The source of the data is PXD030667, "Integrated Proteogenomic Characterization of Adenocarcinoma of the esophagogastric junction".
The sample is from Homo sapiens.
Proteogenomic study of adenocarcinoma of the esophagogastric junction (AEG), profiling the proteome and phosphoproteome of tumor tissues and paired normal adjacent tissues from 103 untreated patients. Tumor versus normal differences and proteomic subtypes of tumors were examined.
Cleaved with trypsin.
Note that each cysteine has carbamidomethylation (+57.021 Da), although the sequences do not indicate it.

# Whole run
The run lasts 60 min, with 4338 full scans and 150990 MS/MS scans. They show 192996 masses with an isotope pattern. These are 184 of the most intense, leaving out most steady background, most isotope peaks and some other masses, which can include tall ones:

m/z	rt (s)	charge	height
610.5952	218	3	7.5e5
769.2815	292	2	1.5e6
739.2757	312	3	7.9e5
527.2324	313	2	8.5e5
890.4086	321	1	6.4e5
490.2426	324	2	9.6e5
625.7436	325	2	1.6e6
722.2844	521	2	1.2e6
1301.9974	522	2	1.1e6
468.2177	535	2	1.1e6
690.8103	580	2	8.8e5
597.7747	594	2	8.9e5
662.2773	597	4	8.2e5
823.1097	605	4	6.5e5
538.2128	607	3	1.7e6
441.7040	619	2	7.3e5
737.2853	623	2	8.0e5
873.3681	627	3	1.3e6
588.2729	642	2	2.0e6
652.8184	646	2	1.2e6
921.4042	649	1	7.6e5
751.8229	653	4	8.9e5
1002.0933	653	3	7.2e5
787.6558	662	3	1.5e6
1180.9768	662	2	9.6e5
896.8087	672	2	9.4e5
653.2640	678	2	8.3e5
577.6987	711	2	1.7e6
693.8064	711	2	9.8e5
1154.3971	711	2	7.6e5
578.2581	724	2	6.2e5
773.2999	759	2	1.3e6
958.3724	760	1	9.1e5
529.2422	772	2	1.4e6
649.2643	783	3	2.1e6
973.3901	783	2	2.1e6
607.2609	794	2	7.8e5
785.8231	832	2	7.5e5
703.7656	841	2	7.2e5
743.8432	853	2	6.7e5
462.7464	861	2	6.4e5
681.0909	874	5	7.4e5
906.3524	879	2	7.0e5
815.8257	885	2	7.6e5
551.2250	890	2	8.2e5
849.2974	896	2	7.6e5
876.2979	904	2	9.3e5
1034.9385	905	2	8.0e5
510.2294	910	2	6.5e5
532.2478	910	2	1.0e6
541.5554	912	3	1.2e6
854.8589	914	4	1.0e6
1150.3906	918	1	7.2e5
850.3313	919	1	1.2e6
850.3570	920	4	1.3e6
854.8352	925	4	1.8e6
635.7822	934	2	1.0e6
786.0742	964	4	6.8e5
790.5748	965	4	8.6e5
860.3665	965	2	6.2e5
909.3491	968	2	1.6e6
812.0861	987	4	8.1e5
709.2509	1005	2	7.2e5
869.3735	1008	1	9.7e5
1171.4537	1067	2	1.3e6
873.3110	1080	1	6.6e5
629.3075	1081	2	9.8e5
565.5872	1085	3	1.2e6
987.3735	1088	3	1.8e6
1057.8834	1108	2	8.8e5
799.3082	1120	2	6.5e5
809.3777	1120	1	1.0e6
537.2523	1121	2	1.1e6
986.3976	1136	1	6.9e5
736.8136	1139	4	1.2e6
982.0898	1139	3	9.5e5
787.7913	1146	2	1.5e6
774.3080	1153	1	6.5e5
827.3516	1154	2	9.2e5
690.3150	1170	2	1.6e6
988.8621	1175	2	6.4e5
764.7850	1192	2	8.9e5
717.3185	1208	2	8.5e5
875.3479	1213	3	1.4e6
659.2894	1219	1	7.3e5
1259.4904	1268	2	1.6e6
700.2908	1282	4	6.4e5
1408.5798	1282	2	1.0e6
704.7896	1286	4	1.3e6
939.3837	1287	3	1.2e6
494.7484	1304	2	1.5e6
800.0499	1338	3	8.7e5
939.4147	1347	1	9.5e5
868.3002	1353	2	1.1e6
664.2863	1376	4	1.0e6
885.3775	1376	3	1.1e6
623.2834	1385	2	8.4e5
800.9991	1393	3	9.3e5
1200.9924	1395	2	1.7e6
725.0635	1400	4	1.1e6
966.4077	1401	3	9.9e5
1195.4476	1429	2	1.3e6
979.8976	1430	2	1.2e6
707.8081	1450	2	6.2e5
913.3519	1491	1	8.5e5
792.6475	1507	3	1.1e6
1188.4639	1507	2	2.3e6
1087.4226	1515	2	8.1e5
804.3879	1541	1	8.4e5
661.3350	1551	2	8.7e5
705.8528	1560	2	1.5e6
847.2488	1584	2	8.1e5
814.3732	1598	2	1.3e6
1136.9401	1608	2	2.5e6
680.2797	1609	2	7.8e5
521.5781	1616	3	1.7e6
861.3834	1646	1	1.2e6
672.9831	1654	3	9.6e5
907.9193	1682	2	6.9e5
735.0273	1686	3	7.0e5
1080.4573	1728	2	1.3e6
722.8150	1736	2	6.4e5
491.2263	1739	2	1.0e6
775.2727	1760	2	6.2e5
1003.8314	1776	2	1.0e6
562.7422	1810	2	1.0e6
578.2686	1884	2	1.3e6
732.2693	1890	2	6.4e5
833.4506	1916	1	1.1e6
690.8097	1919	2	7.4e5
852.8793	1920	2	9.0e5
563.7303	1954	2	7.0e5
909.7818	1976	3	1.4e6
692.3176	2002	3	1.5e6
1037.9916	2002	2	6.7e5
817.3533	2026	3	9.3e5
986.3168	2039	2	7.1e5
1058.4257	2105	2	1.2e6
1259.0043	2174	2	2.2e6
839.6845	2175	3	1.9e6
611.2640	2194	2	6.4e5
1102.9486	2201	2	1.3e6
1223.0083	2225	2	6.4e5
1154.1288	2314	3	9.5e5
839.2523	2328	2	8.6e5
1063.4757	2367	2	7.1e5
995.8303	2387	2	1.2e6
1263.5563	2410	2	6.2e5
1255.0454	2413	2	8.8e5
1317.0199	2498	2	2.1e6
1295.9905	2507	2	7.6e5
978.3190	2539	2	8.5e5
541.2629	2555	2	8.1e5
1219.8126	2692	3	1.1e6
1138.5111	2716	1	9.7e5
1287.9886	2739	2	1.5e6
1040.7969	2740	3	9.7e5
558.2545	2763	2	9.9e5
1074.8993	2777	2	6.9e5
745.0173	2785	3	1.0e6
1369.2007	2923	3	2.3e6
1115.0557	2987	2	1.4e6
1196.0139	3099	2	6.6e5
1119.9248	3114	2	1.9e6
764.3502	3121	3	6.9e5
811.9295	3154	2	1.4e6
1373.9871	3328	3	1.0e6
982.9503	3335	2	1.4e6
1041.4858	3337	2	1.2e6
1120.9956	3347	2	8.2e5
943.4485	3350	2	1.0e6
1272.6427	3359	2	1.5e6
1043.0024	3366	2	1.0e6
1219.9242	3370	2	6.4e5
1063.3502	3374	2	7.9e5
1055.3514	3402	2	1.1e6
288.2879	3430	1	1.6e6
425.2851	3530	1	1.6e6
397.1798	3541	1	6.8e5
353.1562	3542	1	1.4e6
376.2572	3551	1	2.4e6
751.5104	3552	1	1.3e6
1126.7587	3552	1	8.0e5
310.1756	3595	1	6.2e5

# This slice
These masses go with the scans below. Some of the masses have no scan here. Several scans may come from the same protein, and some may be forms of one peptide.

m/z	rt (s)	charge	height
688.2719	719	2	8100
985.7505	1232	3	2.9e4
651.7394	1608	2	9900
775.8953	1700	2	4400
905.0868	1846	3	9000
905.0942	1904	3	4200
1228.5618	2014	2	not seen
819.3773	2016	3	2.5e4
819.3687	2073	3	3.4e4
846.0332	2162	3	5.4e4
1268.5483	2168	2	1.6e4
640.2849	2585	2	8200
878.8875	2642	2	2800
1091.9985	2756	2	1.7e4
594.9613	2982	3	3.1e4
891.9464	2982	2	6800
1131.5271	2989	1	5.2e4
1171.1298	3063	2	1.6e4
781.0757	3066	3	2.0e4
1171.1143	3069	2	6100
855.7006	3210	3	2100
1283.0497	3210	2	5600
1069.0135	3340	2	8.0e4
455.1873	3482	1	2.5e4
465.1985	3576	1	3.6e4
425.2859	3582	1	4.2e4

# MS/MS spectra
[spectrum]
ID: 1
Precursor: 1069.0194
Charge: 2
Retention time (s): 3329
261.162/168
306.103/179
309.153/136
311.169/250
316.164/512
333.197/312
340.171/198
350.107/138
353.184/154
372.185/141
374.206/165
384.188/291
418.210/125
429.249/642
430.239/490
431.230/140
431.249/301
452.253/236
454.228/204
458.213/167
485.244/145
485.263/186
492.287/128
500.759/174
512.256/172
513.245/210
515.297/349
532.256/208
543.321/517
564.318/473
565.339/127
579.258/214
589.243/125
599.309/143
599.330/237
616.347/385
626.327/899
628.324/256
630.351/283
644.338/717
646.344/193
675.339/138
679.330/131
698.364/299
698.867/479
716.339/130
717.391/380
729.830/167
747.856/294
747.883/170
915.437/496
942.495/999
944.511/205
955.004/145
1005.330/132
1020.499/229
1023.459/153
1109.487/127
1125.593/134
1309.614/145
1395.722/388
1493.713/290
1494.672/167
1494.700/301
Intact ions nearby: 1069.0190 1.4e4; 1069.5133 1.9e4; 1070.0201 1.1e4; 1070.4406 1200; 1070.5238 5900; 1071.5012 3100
Assigned peaks:
- y4+, 430.239
- y5+, 543.321
- y6+, 630.351
- y7+, 717.391
- y9+, 942.495
- y10+, 1109.487
- y12+, 1309.614
- y14+, 1493.713
- b5+, 384.188
- b7+, 644.338
- y3-NH3+, 316.164
- y14-H3PO4+, 1395.722
- y14-H3PO4++, 698.364
- b6-H2O+, 513.245
- b7-H2O+, 626.327
- a7+, 616.347
- int(PAFL), 429.249
- y14-H3PO4++ iso1, 698.867
Putative peptide: GGTPAFLPSSLS[Phospho]PQSSLPASR (prob. 90%)

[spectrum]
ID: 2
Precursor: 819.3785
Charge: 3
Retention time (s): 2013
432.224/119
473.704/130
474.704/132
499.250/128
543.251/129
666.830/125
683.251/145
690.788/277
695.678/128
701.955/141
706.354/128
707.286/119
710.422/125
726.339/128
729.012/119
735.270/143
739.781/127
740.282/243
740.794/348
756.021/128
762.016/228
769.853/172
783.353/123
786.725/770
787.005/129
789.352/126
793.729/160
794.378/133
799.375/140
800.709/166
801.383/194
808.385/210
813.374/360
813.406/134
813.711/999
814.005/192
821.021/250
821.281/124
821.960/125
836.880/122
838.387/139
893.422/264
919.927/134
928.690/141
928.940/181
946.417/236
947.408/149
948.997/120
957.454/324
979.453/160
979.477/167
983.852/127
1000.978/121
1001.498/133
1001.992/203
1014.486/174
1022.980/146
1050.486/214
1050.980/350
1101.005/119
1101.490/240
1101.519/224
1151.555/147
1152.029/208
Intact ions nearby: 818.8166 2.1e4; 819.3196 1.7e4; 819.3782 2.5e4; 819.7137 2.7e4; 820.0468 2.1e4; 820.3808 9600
Assigned peaks:
- y15++, 836.880
- y16++, 893.422
- y17++, 928.940
- y18++, 957.454
- y20++, 1050.486
- y21++, 1101.005
- y5-H3PO4+, 499.250
- y17-H2O++, 919.927
- y20-H3PO4++, 1001.498
- p-H3PO4+++, 786.725
- p-H2O+++, 813.374
- p-NH3+++, 813.711
- y20-H3PO4++ iso1, 1001.992
- y20++ iso1, 1050.980
Putative peptide: GPTTGEGALDLSDVHSPPKS[Phospho]PEGK (prob. 65%) or GPTTGEGALDLSDVHS[Phospho]PPKSPEGK (prob. 20%)
Too few site-determining ions to place the modification firmly.

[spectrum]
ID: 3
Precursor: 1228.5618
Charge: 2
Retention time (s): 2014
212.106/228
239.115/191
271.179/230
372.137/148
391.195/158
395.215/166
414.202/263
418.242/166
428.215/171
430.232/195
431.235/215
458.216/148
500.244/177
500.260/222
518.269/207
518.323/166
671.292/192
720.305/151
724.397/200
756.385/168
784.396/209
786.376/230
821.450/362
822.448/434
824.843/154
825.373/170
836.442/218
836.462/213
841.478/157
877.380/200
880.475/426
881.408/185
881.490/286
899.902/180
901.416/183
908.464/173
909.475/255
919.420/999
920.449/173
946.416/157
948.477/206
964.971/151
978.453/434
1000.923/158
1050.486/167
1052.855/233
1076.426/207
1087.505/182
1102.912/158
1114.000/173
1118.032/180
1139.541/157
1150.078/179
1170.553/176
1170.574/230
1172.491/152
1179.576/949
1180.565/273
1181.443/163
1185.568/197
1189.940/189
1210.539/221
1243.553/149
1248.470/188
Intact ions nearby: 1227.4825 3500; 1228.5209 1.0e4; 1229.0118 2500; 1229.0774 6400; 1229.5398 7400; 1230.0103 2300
Assigned peaks:
- y4+, 430.232
- y8+, 919.420
- y20++, 1050.486
- b5+, 414.202
- b8+, 671.292
- b9+, 784.396
- y7-H3PO4+, 724.397
- y8-H3PO4+, 821.450
- y8-H2O+, 901.416
- y18-H3PO4++, 908.464
- b10-H2O+, 881.408
- b20-H3PO4++, 964.971
- p-H3PO4++, 1179.576
Putative peptide: GPTTGEGALDLSDVHSPPKS[Phospho]PEGK (prob. 90%)

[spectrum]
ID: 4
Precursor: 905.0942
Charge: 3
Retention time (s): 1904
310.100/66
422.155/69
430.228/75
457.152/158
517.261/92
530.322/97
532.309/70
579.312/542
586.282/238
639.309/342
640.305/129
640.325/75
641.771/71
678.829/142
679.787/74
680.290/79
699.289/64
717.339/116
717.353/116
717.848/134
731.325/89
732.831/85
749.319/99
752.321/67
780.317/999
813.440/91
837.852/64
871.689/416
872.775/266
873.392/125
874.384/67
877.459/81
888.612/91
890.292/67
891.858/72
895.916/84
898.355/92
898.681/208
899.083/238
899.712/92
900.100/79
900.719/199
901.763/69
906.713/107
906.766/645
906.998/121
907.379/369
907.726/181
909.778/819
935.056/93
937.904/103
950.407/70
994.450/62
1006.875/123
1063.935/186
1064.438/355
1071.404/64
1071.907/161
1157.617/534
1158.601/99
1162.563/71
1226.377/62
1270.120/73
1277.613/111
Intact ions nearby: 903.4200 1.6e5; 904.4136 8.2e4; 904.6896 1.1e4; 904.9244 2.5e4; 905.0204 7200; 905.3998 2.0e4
Assigned peaks:
- y4+, 430.228
- y5+, 517.261
- b14++, 678.829
- b18++, 937.904
- p-H2O+++, 899.083
Putative peptide: EKGPTTGEGALDLSDVHS[Phospho]PPKSPEGK (prob. 50%) or other (prob. 50%)

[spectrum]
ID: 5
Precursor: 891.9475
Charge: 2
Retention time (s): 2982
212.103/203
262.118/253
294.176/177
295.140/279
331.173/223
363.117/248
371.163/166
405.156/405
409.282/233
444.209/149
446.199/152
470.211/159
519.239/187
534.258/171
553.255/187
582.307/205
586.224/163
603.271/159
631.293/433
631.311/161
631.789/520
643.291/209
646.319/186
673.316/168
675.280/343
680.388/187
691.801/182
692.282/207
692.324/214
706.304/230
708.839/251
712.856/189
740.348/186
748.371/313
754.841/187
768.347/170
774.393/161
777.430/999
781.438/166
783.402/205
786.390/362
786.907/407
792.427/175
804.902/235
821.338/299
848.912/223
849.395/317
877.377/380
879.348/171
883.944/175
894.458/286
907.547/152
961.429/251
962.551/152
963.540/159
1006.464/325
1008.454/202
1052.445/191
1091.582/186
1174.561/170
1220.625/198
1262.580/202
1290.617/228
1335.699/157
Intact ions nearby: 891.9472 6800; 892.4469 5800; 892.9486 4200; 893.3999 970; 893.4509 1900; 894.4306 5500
Assigned peaks:
- y5+, 680.388
- y6+, 777.430
- y8+, 962.551
- y9+, 1091.582
- y10+, 1220.625
- y12++, 712.856
- y13++, 786.390
- b2+, 212.103
- b7+, 821.338
- b9+, 1006.464
- b6-NH3+, 675.280
- a3+, 331.173
- int(PCF), 405.156
- int(EEGK), 444.209
Putative peptide: PNFGFEEGKPCFIIK (prob. 99%)

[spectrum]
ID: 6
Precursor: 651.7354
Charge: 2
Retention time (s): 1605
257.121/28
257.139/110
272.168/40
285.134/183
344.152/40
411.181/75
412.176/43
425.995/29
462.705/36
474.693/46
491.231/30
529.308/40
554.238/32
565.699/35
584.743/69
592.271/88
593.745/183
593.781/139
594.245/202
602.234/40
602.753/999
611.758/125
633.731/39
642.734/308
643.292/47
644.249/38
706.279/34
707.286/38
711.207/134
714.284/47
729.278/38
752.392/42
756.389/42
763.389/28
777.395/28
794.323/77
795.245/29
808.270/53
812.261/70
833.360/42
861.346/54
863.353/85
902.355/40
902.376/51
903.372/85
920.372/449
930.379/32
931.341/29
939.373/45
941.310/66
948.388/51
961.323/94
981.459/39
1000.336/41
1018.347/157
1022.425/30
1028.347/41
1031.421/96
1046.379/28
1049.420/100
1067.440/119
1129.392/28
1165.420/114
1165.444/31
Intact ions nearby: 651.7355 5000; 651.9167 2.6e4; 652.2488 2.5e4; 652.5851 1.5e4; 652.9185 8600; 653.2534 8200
Assigned peaks: -
Putative peptide: unidentified

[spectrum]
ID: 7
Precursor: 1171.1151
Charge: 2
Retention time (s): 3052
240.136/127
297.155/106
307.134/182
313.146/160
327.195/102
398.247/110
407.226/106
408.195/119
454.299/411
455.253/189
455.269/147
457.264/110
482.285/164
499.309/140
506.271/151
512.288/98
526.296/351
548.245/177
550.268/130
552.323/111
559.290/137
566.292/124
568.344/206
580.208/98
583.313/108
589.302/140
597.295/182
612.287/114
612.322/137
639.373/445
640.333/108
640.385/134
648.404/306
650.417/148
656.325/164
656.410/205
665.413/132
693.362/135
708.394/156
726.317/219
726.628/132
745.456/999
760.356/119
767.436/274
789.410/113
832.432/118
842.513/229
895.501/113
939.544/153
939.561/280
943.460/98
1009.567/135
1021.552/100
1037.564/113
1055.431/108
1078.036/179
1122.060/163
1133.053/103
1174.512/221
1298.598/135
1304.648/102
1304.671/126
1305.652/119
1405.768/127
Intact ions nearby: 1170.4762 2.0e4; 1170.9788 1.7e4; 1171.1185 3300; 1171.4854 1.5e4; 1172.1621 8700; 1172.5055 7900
Assigned peaks:
- y4+, 454.299
- y6+, 648.404
- y7+, 745.456
- y8+, 842.513
- y9+, 939.561
- y12+, 1304.648
- b6+, 526.296
- b7+, 639.373
- b8+, 767.436
- b11+, 1037.564
- y14-H3PO4+, 1405.768
- a11+, 1009.567
- int(QAP), 297.155
- y12+ iso1, 1305.652
Putative peptide: AAALQALQAQAPTS[Phospho]PPPPPPPLK (prob. 85%) or AAALQALQAQAPT[Phospho]SPPPPPPPLK (prob. 15%)
Too few site-determining ions to place the modification firmly.

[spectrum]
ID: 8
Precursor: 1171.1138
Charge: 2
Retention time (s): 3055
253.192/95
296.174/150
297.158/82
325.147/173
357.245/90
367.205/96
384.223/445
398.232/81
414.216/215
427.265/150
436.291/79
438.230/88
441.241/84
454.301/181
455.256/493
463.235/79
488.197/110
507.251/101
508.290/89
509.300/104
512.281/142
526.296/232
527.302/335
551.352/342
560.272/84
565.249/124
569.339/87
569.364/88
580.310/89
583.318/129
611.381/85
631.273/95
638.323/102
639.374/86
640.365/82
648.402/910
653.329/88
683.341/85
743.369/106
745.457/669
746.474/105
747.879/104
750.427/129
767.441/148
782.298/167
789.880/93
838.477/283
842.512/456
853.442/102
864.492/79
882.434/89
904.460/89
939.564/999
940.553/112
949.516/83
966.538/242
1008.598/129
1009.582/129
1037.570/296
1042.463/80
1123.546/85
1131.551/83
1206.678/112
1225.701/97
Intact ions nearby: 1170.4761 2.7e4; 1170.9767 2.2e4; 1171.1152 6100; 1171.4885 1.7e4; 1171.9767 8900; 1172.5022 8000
Same precursor as scan 7 and at about the same time. The peaks in common include scan 7's b7+, b8+, b11+, y4+, y6+, y7+, y8+ and y9+.
Assigned peaks:
- y3+, 357.245
- y4+, 454.301
- y5+, 551.352
- y6+, 648.402
- y7+, 745.457
- y8+, 842.512
- y9+, 939.564
- b5+, 455.256
- b6+, 526.296
- b7+, 639.374
- b8+, 767.441
- b9+, 838.477
- b10+, 966.538
- b11+, 1037.570
- y4-H2O+, 436.291
- y10-H3PO4+, 1008.598
- y12-H3PO4+, 1206.678
- y14-H2O++, 743.369
- b5-NH3+, 438.230
- b6-H2O+, 508.290
- b10-NH3+, 949.516
- a5+, 427.265
- a7+, 611.381
- int(AALQ), 384.223
- int(QALQ), 441.241
- int(PPPPPP), 583.318
Putative peptide: AAALQALQAQAPTS[Phospho]PPPPPPPLK (prob. 90%) or AAALQALQAQAPT[Phospho]SPPPPPPPLK (prob. 10%)
Too few site-determining ions to place the modification firmly.

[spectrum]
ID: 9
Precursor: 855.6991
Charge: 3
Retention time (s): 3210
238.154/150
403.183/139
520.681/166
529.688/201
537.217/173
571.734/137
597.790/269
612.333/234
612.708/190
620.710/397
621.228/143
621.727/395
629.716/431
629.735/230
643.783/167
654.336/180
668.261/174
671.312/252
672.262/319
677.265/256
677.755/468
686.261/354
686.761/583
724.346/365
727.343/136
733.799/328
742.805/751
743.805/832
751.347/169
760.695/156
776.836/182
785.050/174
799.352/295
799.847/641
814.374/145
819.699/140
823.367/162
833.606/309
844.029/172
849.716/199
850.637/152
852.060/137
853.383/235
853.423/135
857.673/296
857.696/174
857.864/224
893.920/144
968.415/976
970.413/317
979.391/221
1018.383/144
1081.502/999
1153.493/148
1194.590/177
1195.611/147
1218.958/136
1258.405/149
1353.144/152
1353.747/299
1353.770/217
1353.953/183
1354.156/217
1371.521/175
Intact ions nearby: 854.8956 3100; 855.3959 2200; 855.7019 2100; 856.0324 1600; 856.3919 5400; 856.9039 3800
Assigned peaks:
- y6+, 724.346
- y7+, 853.383
- y8+, 968.415
- y9+, 1081.502
- y10+, 1194.590
- y10++, 597.790
- y11++, 654.336
- b12++, 629.716
- b13+, 1371.521
- b13++, 686.261
- b14++, 742.805
- b15++, 799.352
- b9-NH3++, 520.681
- b11-H3PO4++, 537.217
- b12-H2O++, 620.710
- b13-H2O++, 677.265
- b13-NH3++, 677.755
- b14-H2O++, 733.799
- p-H2O+++, 849.716
- b13++ iso1, 686.761
Putative peptide: SSRPSMDS[Phospho]EGGSLLLDEDSEVFK (prob. 30%) or S[Phospho]SRPSMDSEGGSLLLDEDSEVFK (prob. 25%) or SSRPS[Phospho]MDSEGGSLLLDEDSEVFK (prob. 20%) or SS[Phospho]RPSMDSEGGSLLLDEDSEVFK (prob. 15%)
Too few site-determining ions to place the modification firmly.

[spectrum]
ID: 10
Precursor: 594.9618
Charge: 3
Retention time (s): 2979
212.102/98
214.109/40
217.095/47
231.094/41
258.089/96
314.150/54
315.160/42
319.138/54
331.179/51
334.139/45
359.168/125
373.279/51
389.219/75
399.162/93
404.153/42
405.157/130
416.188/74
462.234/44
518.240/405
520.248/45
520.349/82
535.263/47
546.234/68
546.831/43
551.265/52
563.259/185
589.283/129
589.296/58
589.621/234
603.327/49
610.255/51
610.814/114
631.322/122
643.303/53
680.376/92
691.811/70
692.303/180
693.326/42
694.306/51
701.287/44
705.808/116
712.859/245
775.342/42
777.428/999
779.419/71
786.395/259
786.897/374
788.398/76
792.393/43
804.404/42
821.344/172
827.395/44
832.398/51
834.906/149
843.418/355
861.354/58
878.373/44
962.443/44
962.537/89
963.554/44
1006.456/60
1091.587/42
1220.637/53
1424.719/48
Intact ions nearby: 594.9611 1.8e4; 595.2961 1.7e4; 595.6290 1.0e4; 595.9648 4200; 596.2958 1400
Same neutral mass as scan 5, at another charge and at about the same time. The peaks in common include that scan's b9+, y5+, y6+, y8+, y9+, y10+, y12++ and y13++.
Assigned peaks:
- y3+, 373.279
- y4+, 520.349
- y5+, 680.376
- y6+, 777.428
- y6++, 389.219
- y8+, 962.537
- y9+, 1091.587
- y10+, 1220.637
- y10++, 610.814
- y12+, 1424.719
- y12++, 712.859
- y13++, 786.395
- y14++, 843.418
- b2+, 212.102
- b3+, 359.168
- b4+, 416.188
- b5+, 563.259
- b6+, 692.303
- b7+, 821.344
- b8+, 878.373
- b9+, 1006.456
- b12++, 705.808
- y14-NH3++, 834.906
- b4-NH3+, 399.162
- b5-NH3+, 546.234
- a3+, 331.179
- a5+, 535.263
- p-NH3+++, 589.296
- int(PC), 258.089
- int(NFG), 319.138
- int(GFE), 334.139
- int(PCF), 405.157
- int(PCFI), 518.240
- int(PCFII), 631.322
- y13++ iso1, 786.897
Putative peptide: PNFGFEEGKPCFIIK (prob. 99%)

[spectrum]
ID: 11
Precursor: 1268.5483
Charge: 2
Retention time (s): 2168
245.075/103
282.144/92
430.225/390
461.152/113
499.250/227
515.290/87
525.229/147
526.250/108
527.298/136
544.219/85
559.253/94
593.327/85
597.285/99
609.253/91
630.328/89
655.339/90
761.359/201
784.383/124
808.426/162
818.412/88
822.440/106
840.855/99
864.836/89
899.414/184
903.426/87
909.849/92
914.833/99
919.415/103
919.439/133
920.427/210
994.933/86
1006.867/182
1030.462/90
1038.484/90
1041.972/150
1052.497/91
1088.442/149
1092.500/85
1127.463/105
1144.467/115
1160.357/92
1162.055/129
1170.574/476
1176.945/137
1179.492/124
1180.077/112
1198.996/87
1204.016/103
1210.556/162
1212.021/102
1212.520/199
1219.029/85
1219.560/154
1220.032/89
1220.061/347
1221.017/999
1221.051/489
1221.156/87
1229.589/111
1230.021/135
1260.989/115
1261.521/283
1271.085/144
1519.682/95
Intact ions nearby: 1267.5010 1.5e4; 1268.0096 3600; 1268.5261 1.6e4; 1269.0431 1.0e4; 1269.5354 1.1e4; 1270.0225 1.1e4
Against scan 3, the neutral mass is about 79.97 Da heavier. Recurring here: scan 3's b9+, y4+ and y8+.
Assigned peaks:
- y4+, 430.225
- y8+, 919.439
- b9+, 784.383
- b10+, 899.414
- y5-H3PO4+, 499.250
- b6-H2O+, 525.229
- b16-H3PO4+, 1519.682
- p-H3PO4++, 1219.560
- p-H3PO4++ iso1, 1220.061
Putative peptide: GPTTGEGALDLSDVHS[Phospho]PPKS[Phospho]PEGK (prob. 55%) or other (prob. 45%)

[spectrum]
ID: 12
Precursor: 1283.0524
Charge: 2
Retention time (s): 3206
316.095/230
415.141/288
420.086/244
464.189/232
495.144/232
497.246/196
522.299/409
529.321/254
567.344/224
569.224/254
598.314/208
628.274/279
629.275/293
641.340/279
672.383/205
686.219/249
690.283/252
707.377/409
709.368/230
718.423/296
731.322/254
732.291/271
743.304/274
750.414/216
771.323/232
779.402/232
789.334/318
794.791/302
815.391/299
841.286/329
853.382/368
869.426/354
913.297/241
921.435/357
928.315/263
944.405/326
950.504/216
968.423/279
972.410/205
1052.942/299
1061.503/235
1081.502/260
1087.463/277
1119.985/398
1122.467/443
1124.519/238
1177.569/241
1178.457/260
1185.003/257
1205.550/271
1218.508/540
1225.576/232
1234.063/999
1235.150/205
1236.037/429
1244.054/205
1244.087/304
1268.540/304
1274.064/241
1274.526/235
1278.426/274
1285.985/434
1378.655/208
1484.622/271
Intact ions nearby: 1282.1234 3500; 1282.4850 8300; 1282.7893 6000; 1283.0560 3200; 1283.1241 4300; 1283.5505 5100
Assigned peaks:
- y4+, 522.299
- y7+, 853.382
- y8+, 968.423
- y9+, 1081.502
- b7+, 841.286
- b8+, 928.315
- b14+, 1484.622
- y10-NH3+, 1177.569
- b5-H3PO4+, 497.246
- b7-H3PO4+, 743.304
- b21-H3PO4++, 1087.463
- p-H3PO4++, 1234.063
- p-H2O++, 1274.064
- p-NH3++, 1274.526
Putative peptide: S[Phospho]SRPSMDSEGGSLLLDEDSEVFK (prob. 70%) or SSRPS[Phospho]MDSEGGSLLLDEDSEVFK (prob. 10%) or SS[Phospho]RPSMDSEGGSLLLDEDSEVFK (prob. 5%)
Too few site-determining ions to place the modification firmly.

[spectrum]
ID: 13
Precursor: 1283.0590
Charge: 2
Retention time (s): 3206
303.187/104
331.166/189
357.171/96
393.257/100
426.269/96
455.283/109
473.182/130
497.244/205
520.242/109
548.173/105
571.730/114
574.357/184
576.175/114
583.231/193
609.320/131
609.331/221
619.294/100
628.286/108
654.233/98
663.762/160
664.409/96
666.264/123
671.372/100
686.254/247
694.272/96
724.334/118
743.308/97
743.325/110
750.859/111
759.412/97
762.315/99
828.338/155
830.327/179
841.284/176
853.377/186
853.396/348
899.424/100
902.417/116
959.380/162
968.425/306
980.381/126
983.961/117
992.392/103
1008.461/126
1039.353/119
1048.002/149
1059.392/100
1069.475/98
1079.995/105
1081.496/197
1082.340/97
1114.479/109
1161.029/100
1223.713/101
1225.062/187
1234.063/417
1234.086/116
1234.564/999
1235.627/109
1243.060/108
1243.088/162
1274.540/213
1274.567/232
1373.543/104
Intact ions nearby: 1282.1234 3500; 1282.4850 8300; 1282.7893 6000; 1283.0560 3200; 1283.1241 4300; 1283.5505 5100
Assigned peaks:
- y3+, 393.257
- y5+, 609.320
- y6+, 724.334
- y7+, 853.396
- y8+, 968.425
- y9+, 1081.496
- b3+, 331.166
- b7+, 841.284
- b13++, 686.254
- b5-H3PO4+, 497.244
- b6-H3PO4+, 628.286
- b7-H3PO4+, 743.308
- b8-H3PO4+, 830.327
- b9-H3PO4+, 959.380
- b9-H2O+, 1039.353
- b22-H3PO4++, 1161.029
- p-H3PO4++, 1234.063
- p-NH3++, 1274.540
- int(LLLD), 455.283
- int(LDED), 473.182
- p-H3PO4++ iso1, 1234.564
Putative peptide: SSRPS[Phospho]MDSEGGSLLLDEDSEVFK (prob. 80%) or S[Phospho]SRPSMDSEGGSLLLDEDSEVFK (prob. 10%) or SS[Phospho]RPSMDSEGGSLLLDEDSEVFK (prob. 10%)
Too few site-determining ions to place the modification firmly.

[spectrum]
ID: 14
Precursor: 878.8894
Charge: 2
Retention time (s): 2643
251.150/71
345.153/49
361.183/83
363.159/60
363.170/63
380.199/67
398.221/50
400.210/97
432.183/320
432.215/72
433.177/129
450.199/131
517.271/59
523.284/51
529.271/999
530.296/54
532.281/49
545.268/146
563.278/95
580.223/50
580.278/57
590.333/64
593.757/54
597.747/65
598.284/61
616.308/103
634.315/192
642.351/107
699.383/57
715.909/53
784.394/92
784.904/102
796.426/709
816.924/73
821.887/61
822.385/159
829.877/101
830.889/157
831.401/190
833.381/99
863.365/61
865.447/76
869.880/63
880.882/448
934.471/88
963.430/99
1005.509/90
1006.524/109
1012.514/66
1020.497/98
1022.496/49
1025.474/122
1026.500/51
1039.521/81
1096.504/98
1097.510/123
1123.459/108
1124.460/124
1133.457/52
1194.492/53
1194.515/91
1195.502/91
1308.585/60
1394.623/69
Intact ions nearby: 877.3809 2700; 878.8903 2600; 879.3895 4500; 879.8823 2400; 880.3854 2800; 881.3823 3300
Assigned peaks:
- y3+, 361.183
- y4+, 432.215
- y5+, 529.271
- y6+, 642.351
- y7+, 699.383
- y8+, 796.426
- y9+, 963.430
- y10+, 1123.459
- y11+, 1194.492
- y11++, 597.747
- y13+, 1394.623
- b3+, 363.170
- b4+, 450.199
- b5+, 563.278
- b6+, 634.315
- y9-H3PO4+, 865.447
- y10-H3PO4+, 1025.474
- y11-H3PO4+, 1096.504
- b3-H2O+, 345.153
- b4-H2O+, 432.183
- b4-NH3+, 433.177
- b5-H2O+, 545.268
- b6-H2O+, 616.308
- b8-H3PO4+, 863.365
- p-H2O++, 869.880
- y11-H3PO4+ iso1, 1097.510
- y10+ iso1, 1124.460
Putative peptide: SFQSLACS[Phospho]PGLPAADR (prob. 99%)

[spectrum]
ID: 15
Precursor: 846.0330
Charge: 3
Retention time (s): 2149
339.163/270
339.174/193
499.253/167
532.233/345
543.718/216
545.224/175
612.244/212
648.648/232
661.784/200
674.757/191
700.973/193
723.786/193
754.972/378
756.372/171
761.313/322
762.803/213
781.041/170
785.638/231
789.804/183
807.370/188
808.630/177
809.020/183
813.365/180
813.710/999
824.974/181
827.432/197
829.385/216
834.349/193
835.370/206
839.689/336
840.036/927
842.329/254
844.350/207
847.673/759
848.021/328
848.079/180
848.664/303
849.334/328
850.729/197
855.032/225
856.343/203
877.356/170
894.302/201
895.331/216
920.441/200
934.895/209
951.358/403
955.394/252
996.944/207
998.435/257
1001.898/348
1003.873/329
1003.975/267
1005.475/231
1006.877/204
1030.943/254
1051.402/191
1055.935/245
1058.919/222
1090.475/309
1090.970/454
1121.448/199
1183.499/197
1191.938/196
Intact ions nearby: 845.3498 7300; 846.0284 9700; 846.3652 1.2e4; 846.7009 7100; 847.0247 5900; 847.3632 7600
Assigned peaks:
- y9++, 543.718
- y10++, 612.244
- y11++, 661.784
- y13++, 762.803
- y20++, 1090.475
- y5-H3PO4+, 499.253
- b4-H2O+, 339.163
- p-H3PO4+++, 813.365
- p-H2O+++, 840.036
- y20++ iso1, 1090.970
Putative peptide: GPTTGEGALDLSDVHS[Phospho]PPKS[Phospho]PEGK (prob. 90%)

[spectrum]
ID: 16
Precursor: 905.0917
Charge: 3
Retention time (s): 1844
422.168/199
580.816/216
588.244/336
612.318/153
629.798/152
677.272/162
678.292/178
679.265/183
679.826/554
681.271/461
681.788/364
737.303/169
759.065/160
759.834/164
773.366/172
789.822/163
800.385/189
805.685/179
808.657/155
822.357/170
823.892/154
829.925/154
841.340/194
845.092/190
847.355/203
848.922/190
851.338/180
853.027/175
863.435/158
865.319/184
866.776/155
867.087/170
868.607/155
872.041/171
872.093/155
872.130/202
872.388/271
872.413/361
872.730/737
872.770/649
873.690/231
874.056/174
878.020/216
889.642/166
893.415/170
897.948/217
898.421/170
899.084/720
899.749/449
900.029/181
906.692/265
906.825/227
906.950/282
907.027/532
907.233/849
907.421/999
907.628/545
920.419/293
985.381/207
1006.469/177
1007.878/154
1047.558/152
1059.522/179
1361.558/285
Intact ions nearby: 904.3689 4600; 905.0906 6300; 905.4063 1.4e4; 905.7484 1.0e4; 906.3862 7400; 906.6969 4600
Assigned peaks:
- y9+, 1006.469
- y16++, 893.415
- b8+, 800.385
- y17-NH3++, 920.419
- p-H2O+++, 899.084
Putative peptide: EKGPTTGEGALDLSDVHSPPKS[Phospho]PEGK (prob. 35%) or EKGPTTGEGALDLSDVHS[Phospho]PPKSPEGK (prob. 25%) or other (prob. 40%)
Too few site-determining ions to place the modification firmly.

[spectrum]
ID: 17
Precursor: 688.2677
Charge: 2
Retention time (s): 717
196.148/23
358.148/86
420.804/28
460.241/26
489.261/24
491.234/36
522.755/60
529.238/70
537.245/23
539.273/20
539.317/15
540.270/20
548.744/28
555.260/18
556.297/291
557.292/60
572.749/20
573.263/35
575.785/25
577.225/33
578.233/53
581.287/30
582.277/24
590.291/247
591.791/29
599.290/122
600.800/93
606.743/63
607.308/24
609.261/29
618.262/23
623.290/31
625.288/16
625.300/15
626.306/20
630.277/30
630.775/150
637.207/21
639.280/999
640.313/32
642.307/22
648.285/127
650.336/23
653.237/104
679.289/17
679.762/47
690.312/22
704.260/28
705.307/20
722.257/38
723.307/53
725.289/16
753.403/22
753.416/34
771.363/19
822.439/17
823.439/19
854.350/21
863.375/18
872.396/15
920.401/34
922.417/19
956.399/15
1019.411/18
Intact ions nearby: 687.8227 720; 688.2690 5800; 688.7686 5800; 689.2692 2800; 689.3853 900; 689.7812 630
Assigned peaks:
- y4+, 556.297
- y5+, 723.307
- y8++, 578.233
- y9++, 606.743
- b3+, 358.148
- b5+, 653.237
- y4-NH3+, 539.273
- y6-H3PO4+, 753.416
- y7-H3PO4+, 920.401
- y8-H3PO4++, 529.238
- b5-H3PO4+, 555.260
- b6-H3PO4+, 722.257
- p-H3PO4++, 639.280
- p-NH3++, 679.762
Putative peptide: YGHS[Phospho]KS[Phospho]PHFR (prob. 99%)

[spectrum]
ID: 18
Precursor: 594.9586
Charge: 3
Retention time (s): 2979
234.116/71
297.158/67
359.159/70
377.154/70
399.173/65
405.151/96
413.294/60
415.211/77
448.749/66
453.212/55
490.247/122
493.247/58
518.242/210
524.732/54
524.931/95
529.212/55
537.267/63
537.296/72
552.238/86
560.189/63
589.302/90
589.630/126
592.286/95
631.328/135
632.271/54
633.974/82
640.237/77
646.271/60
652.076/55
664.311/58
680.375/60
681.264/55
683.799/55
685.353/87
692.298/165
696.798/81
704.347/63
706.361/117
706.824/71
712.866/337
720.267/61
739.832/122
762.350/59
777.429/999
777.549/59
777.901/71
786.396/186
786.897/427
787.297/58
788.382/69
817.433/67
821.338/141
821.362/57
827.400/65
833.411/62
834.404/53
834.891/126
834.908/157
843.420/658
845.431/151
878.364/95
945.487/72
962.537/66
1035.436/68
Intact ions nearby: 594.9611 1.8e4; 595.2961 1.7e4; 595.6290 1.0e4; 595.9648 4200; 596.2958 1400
Same precursor as scan 10 and at about the same time. Recurring here: that scan's b7+, b8+, y5+, y6+, y8+, y12++, y13++ and y14++.
Assigned peaks:
- y5+, 680.375
- y6+, 777.429
- y8+, 962.537
- y12++, 712.866
- y13++, 786.396
- y14++, 843.420
- b6+, 692.298
- b7+, 821.338
- b8+, 878.364
- b11++, 632.271
- b13++, 762.350
- y9-H2O++, 537.296
- y12-NH3++, 704.347
- y13-NH3++, 777.901
- y14-H2O++, 834.404
- y14-NH3++, 834.908
- b4-NH3+, 399.173
- b12-H2O++, 696.798
- p-NH3+++, 589.302
- int(PCFI), 518.242
- int(PCFII), 631.328
Putative peptide: PNFGFEEGKPCFIIK (prob. 99%)

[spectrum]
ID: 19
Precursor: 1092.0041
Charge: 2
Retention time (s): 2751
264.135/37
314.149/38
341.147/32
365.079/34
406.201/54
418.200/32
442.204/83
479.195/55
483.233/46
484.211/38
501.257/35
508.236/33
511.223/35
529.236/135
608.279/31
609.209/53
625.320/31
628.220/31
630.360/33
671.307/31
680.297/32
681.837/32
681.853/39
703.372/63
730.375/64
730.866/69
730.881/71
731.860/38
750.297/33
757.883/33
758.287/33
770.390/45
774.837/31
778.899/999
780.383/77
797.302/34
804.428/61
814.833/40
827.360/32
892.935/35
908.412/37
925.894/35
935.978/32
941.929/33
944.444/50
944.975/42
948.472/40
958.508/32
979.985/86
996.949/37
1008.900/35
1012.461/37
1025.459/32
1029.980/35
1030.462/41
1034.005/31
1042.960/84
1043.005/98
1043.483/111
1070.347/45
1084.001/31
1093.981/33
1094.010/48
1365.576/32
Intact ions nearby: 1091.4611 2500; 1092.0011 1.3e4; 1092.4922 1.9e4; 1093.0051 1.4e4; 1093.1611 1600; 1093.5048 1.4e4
Assigned peaks:
- y7+, 703.372
- y8+, 804.428
- y14++, 681.853
- y15++, 730.375
- y16++, 778.899
- y16-NH3++, 770.390
- y19-NH3++, 935.978
- b5-H3PO4+, 442.204
- b6-H3PO4+, 529.236
- b6-H2O+, 609.209
- p-H3PO4++, 1043.005
- y15++ iso1, 730.881
Putative peptide: AGS[Phospho]PFSPPPSSSSLTGEAAISR (prob. 50%) or AGSPFS[Phospho]PPPSSSSLTGEAAISR (prob. 40%)
Too few site-determining ions to place the modification firmly.

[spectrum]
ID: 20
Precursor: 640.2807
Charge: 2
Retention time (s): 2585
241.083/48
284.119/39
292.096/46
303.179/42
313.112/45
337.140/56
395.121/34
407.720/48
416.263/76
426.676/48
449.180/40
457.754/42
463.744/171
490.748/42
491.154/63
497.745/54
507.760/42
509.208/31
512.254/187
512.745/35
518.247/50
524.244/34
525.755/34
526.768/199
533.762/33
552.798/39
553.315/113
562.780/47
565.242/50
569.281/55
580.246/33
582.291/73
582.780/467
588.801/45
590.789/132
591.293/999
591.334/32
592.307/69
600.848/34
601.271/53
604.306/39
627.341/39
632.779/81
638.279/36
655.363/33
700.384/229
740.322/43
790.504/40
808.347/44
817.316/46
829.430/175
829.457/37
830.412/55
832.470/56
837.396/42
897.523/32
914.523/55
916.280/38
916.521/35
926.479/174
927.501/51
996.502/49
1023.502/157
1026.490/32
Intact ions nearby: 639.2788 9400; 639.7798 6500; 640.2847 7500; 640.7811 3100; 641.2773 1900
Assigned peaks:
- y2+, 303.179
- y3+, 416.263
- y4+, 553.315
- y5+, 700.384
- y6+, 829.430
- y7+, 926.479
- y7++, 463.744
- p-H3PO4++, 591.293
Putative peptide: WS[Phospho]PEFHLQR (prob. 99%)

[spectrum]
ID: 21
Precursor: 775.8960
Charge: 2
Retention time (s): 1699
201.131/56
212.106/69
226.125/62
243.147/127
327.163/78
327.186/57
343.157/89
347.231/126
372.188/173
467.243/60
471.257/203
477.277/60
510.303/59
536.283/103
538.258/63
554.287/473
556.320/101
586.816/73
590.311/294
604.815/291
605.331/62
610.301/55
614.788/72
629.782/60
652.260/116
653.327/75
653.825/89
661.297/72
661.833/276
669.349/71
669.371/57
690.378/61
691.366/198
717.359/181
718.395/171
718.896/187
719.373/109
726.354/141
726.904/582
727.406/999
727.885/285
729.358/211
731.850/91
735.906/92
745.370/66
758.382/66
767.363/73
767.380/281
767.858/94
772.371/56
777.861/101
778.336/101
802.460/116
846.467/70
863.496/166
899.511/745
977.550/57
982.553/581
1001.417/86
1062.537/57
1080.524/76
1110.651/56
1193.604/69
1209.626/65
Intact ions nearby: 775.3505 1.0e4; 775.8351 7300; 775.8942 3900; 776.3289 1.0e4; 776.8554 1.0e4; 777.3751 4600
Assigned peaks:
- y5+, 590.311
- y7+, 802.460
- y8+, 899.511
- y9+, 1080.524
- y10++, 604.815
- y11++, 661.833
- y12++, 726.354
- b3+, 343.157
- b4+, 471.257
- b5+, 652.260
- b9++, 538.258
- y9-H3PO4+, 982.553
- y10-H3PO4+, 1110.651
- y11-NH3++, 653.327
- b5-H3PO4+, 554.287
- b8-H3PO4+, 863.496
- b11-H3PO4+, 1193.604
- p-H3PO4++, 726.904
- p-NH3++, 767.380
- int(ENK), 372.188
- y11-NH3++ iso1, 653.825
- p-H3PO4++ iso1, 727.406
Putative peptide: VENKT[Phospho]PLVNESLK (prob. 99%)

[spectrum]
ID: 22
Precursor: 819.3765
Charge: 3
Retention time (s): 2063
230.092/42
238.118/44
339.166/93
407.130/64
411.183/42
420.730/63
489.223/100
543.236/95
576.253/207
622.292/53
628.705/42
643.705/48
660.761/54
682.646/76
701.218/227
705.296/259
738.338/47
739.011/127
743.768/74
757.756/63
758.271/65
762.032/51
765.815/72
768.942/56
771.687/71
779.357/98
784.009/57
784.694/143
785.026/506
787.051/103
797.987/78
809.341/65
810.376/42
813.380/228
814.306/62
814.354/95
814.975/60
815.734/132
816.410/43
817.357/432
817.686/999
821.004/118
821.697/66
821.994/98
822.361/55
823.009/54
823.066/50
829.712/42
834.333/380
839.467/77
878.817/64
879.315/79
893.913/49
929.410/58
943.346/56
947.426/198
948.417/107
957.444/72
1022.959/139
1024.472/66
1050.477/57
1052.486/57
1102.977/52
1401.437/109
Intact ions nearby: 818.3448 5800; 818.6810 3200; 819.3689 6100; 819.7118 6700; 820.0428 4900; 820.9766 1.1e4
Assigned peaks:
- y8+, 839.467
- y14++, 779.357
- y18++, 957.444
- y20++, 1050.477
- b6+, 543.236
- b16++, 809.341
- b3-H2O+, 238.118
- b4-H2O+, 339.166
- p-H2O+++, 813.380
Putative peptide: GPTTGEGALDLSDVHS[Phospho]PPKSPEGK (prob. 40%) or GPTTGEGALDLSDVHSPPKS[Phospho]PEGK (prob. 15%) or other (prob. 45%)
Too few site-determining ions to place the modification firmly.

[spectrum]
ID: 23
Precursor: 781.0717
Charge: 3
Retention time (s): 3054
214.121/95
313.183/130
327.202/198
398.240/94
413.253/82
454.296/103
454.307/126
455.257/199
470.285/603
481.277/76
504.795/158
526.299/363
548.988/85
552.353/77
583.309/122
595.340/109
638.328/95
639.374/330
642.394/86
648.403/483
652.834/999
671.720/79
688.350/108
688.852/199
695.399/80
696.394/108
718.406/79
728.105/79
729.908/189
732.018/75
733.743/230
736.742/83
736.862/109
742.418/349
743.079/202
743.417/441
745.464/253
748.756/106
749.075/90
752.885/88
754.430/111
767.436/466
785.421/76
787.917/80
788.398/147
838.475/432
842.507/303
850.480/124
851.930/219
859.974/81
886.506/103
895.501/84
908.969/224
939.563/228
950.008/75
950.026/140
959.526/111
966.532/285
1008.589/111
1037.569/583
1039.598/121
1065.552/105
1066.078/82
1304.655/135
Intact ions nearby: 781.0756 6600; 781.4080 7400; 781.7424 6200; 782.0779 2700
The same neutral mass as scan 8, in a different charge state and at about the same time. The peaks in common include that scan's b9+, b10+, b11+, y4+, y6+, y7+, y8+ and y9+.
Assigned peaks:
- y4+, 454.307
- y6+, 648.403
- y7+, 745.464
- y8+, 842.507
- y9+, 939.563
- y9++, 470.285
- y12+, 1304.655
- y12++, 652.834
- y13++, 688.350
- y16++, 851.930
- b3+, 214.121
- b4+, 327.202
- b5+, 455.257
- b6+, 526.299
- b7+, 639.374
- b8+, 767.436
- b9+, 838.475
- b10+, 966.532
- b11+, 1037.569
- y8-NH3++, 413.253
- y10-H3PO4+, 1008.589
- y10-H3PO4++, 504.795
- int(ALQ), 313.183
Putative peptide: AAALQALQAQAPTS[Phospho]PPPPPPPLK (prob. 98%)

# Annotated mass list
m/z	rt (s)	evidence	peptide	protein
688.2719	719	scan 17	YGHS[Phospho]KS[Phospho]PHFR	RBM23
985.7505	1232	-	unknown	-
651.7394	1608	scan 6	unknown	-
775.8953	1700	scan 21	VENKT[Phospho]PLVNESLK	CEP43
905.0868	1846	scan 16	EKGPTTGEGALDLSDVHSPPKS[Phospho]PEGK (only a guess)	CEP43, if the peptide is right
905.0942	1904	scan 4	EKGPTTGEGALDLSDVHS[Phospho]PPKSPEGK (uncertain)	CEP43, if the peptide is right
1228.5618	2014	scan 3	GPTTGEGALDLSDVHSPPKS[Phospho]PEGK	CEP43
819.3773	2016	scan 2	GPTTGEGALDLSDVHSPPKS[Phospho]PEGK (site uncertain)	CEP43
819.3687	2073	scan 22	GPTTGEGALDLSDVHS[Phospho]PPKSPEGK (only a guess)	CEP43, if the peptide is right
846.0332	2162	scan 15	GPTTGEGALDLSDVHS[Phospho]PPKS[Phospho]PEGK	CEP43
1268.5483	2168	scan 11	GPTTGEGALDLSDVHS[Phospho]PPKS[Phospho]PEGK (uncertain)	CEP43, if the peptide is right
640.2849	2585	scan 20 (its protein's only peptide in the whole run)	WS[Phospho]PEFHLQR	PER3 (rests on one peptide)
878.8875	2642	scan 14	SFQSLACS[Phospho]PGLPAADR	PDLIM2
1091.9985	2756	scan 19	AGS[Phospho]PFSPPPSSSSLTGEAAISR (site uncertain)	PDLIM2
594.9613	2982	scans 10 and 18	PNFGFEEGKPCFIIK	ATP4B
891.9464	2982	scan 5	PNFGFEEGKPCFIIK	ATP4B
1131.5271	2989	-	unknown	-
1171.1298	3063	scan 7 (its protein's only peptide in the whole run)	AAALQALQAQAPTS[Phospho]PPPPPPPLK (site uncertain)	ZNF579 (rests on one peptide)
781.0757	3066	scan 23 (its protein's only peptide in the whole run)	AAALQALQAQAPTS[Phospho]PPPPPPPLK	ZNF579 (rests on one peptide)
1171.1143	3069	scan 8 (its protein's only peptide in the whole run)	AAALQALQAQAPTS[Phospho]PPPPPPPLK (site uncertain)	ZNF579 (rests on one peptide)
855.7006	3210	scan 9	SSRPSMDS[Phospho]EGGSLLLDEDSEVFK (site uncertain)	PDLIM2
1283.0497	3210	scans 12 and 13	SSRPS[Phospho]MDSEGGSLLLDEDSEVFK (site uncertain)	PDLIM2
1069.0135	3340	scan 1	GGTPAFLPSSLS[Phospho]PQSSLPASR	PDLIM2
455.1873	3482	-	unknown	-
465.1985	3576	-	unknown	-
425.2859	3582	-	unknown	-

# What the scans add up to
- Scans 1, 9, 12, 13, 14 and 19: 4 peptides of PDZ and LIM domain protein 2 (PDLIM2, Q96JY6). These scans cover residues 132-169, 202-224 and 255-275 of its 352 residues.
- Scans 2, 3, 15 and 21: 2 peptides of Centrosomal protein 43 (CEP43, O95684). These scans cover residues 51-63 and 141-164 of its 399 residues. Scans 4, 11, 16 and 22 may belong here too.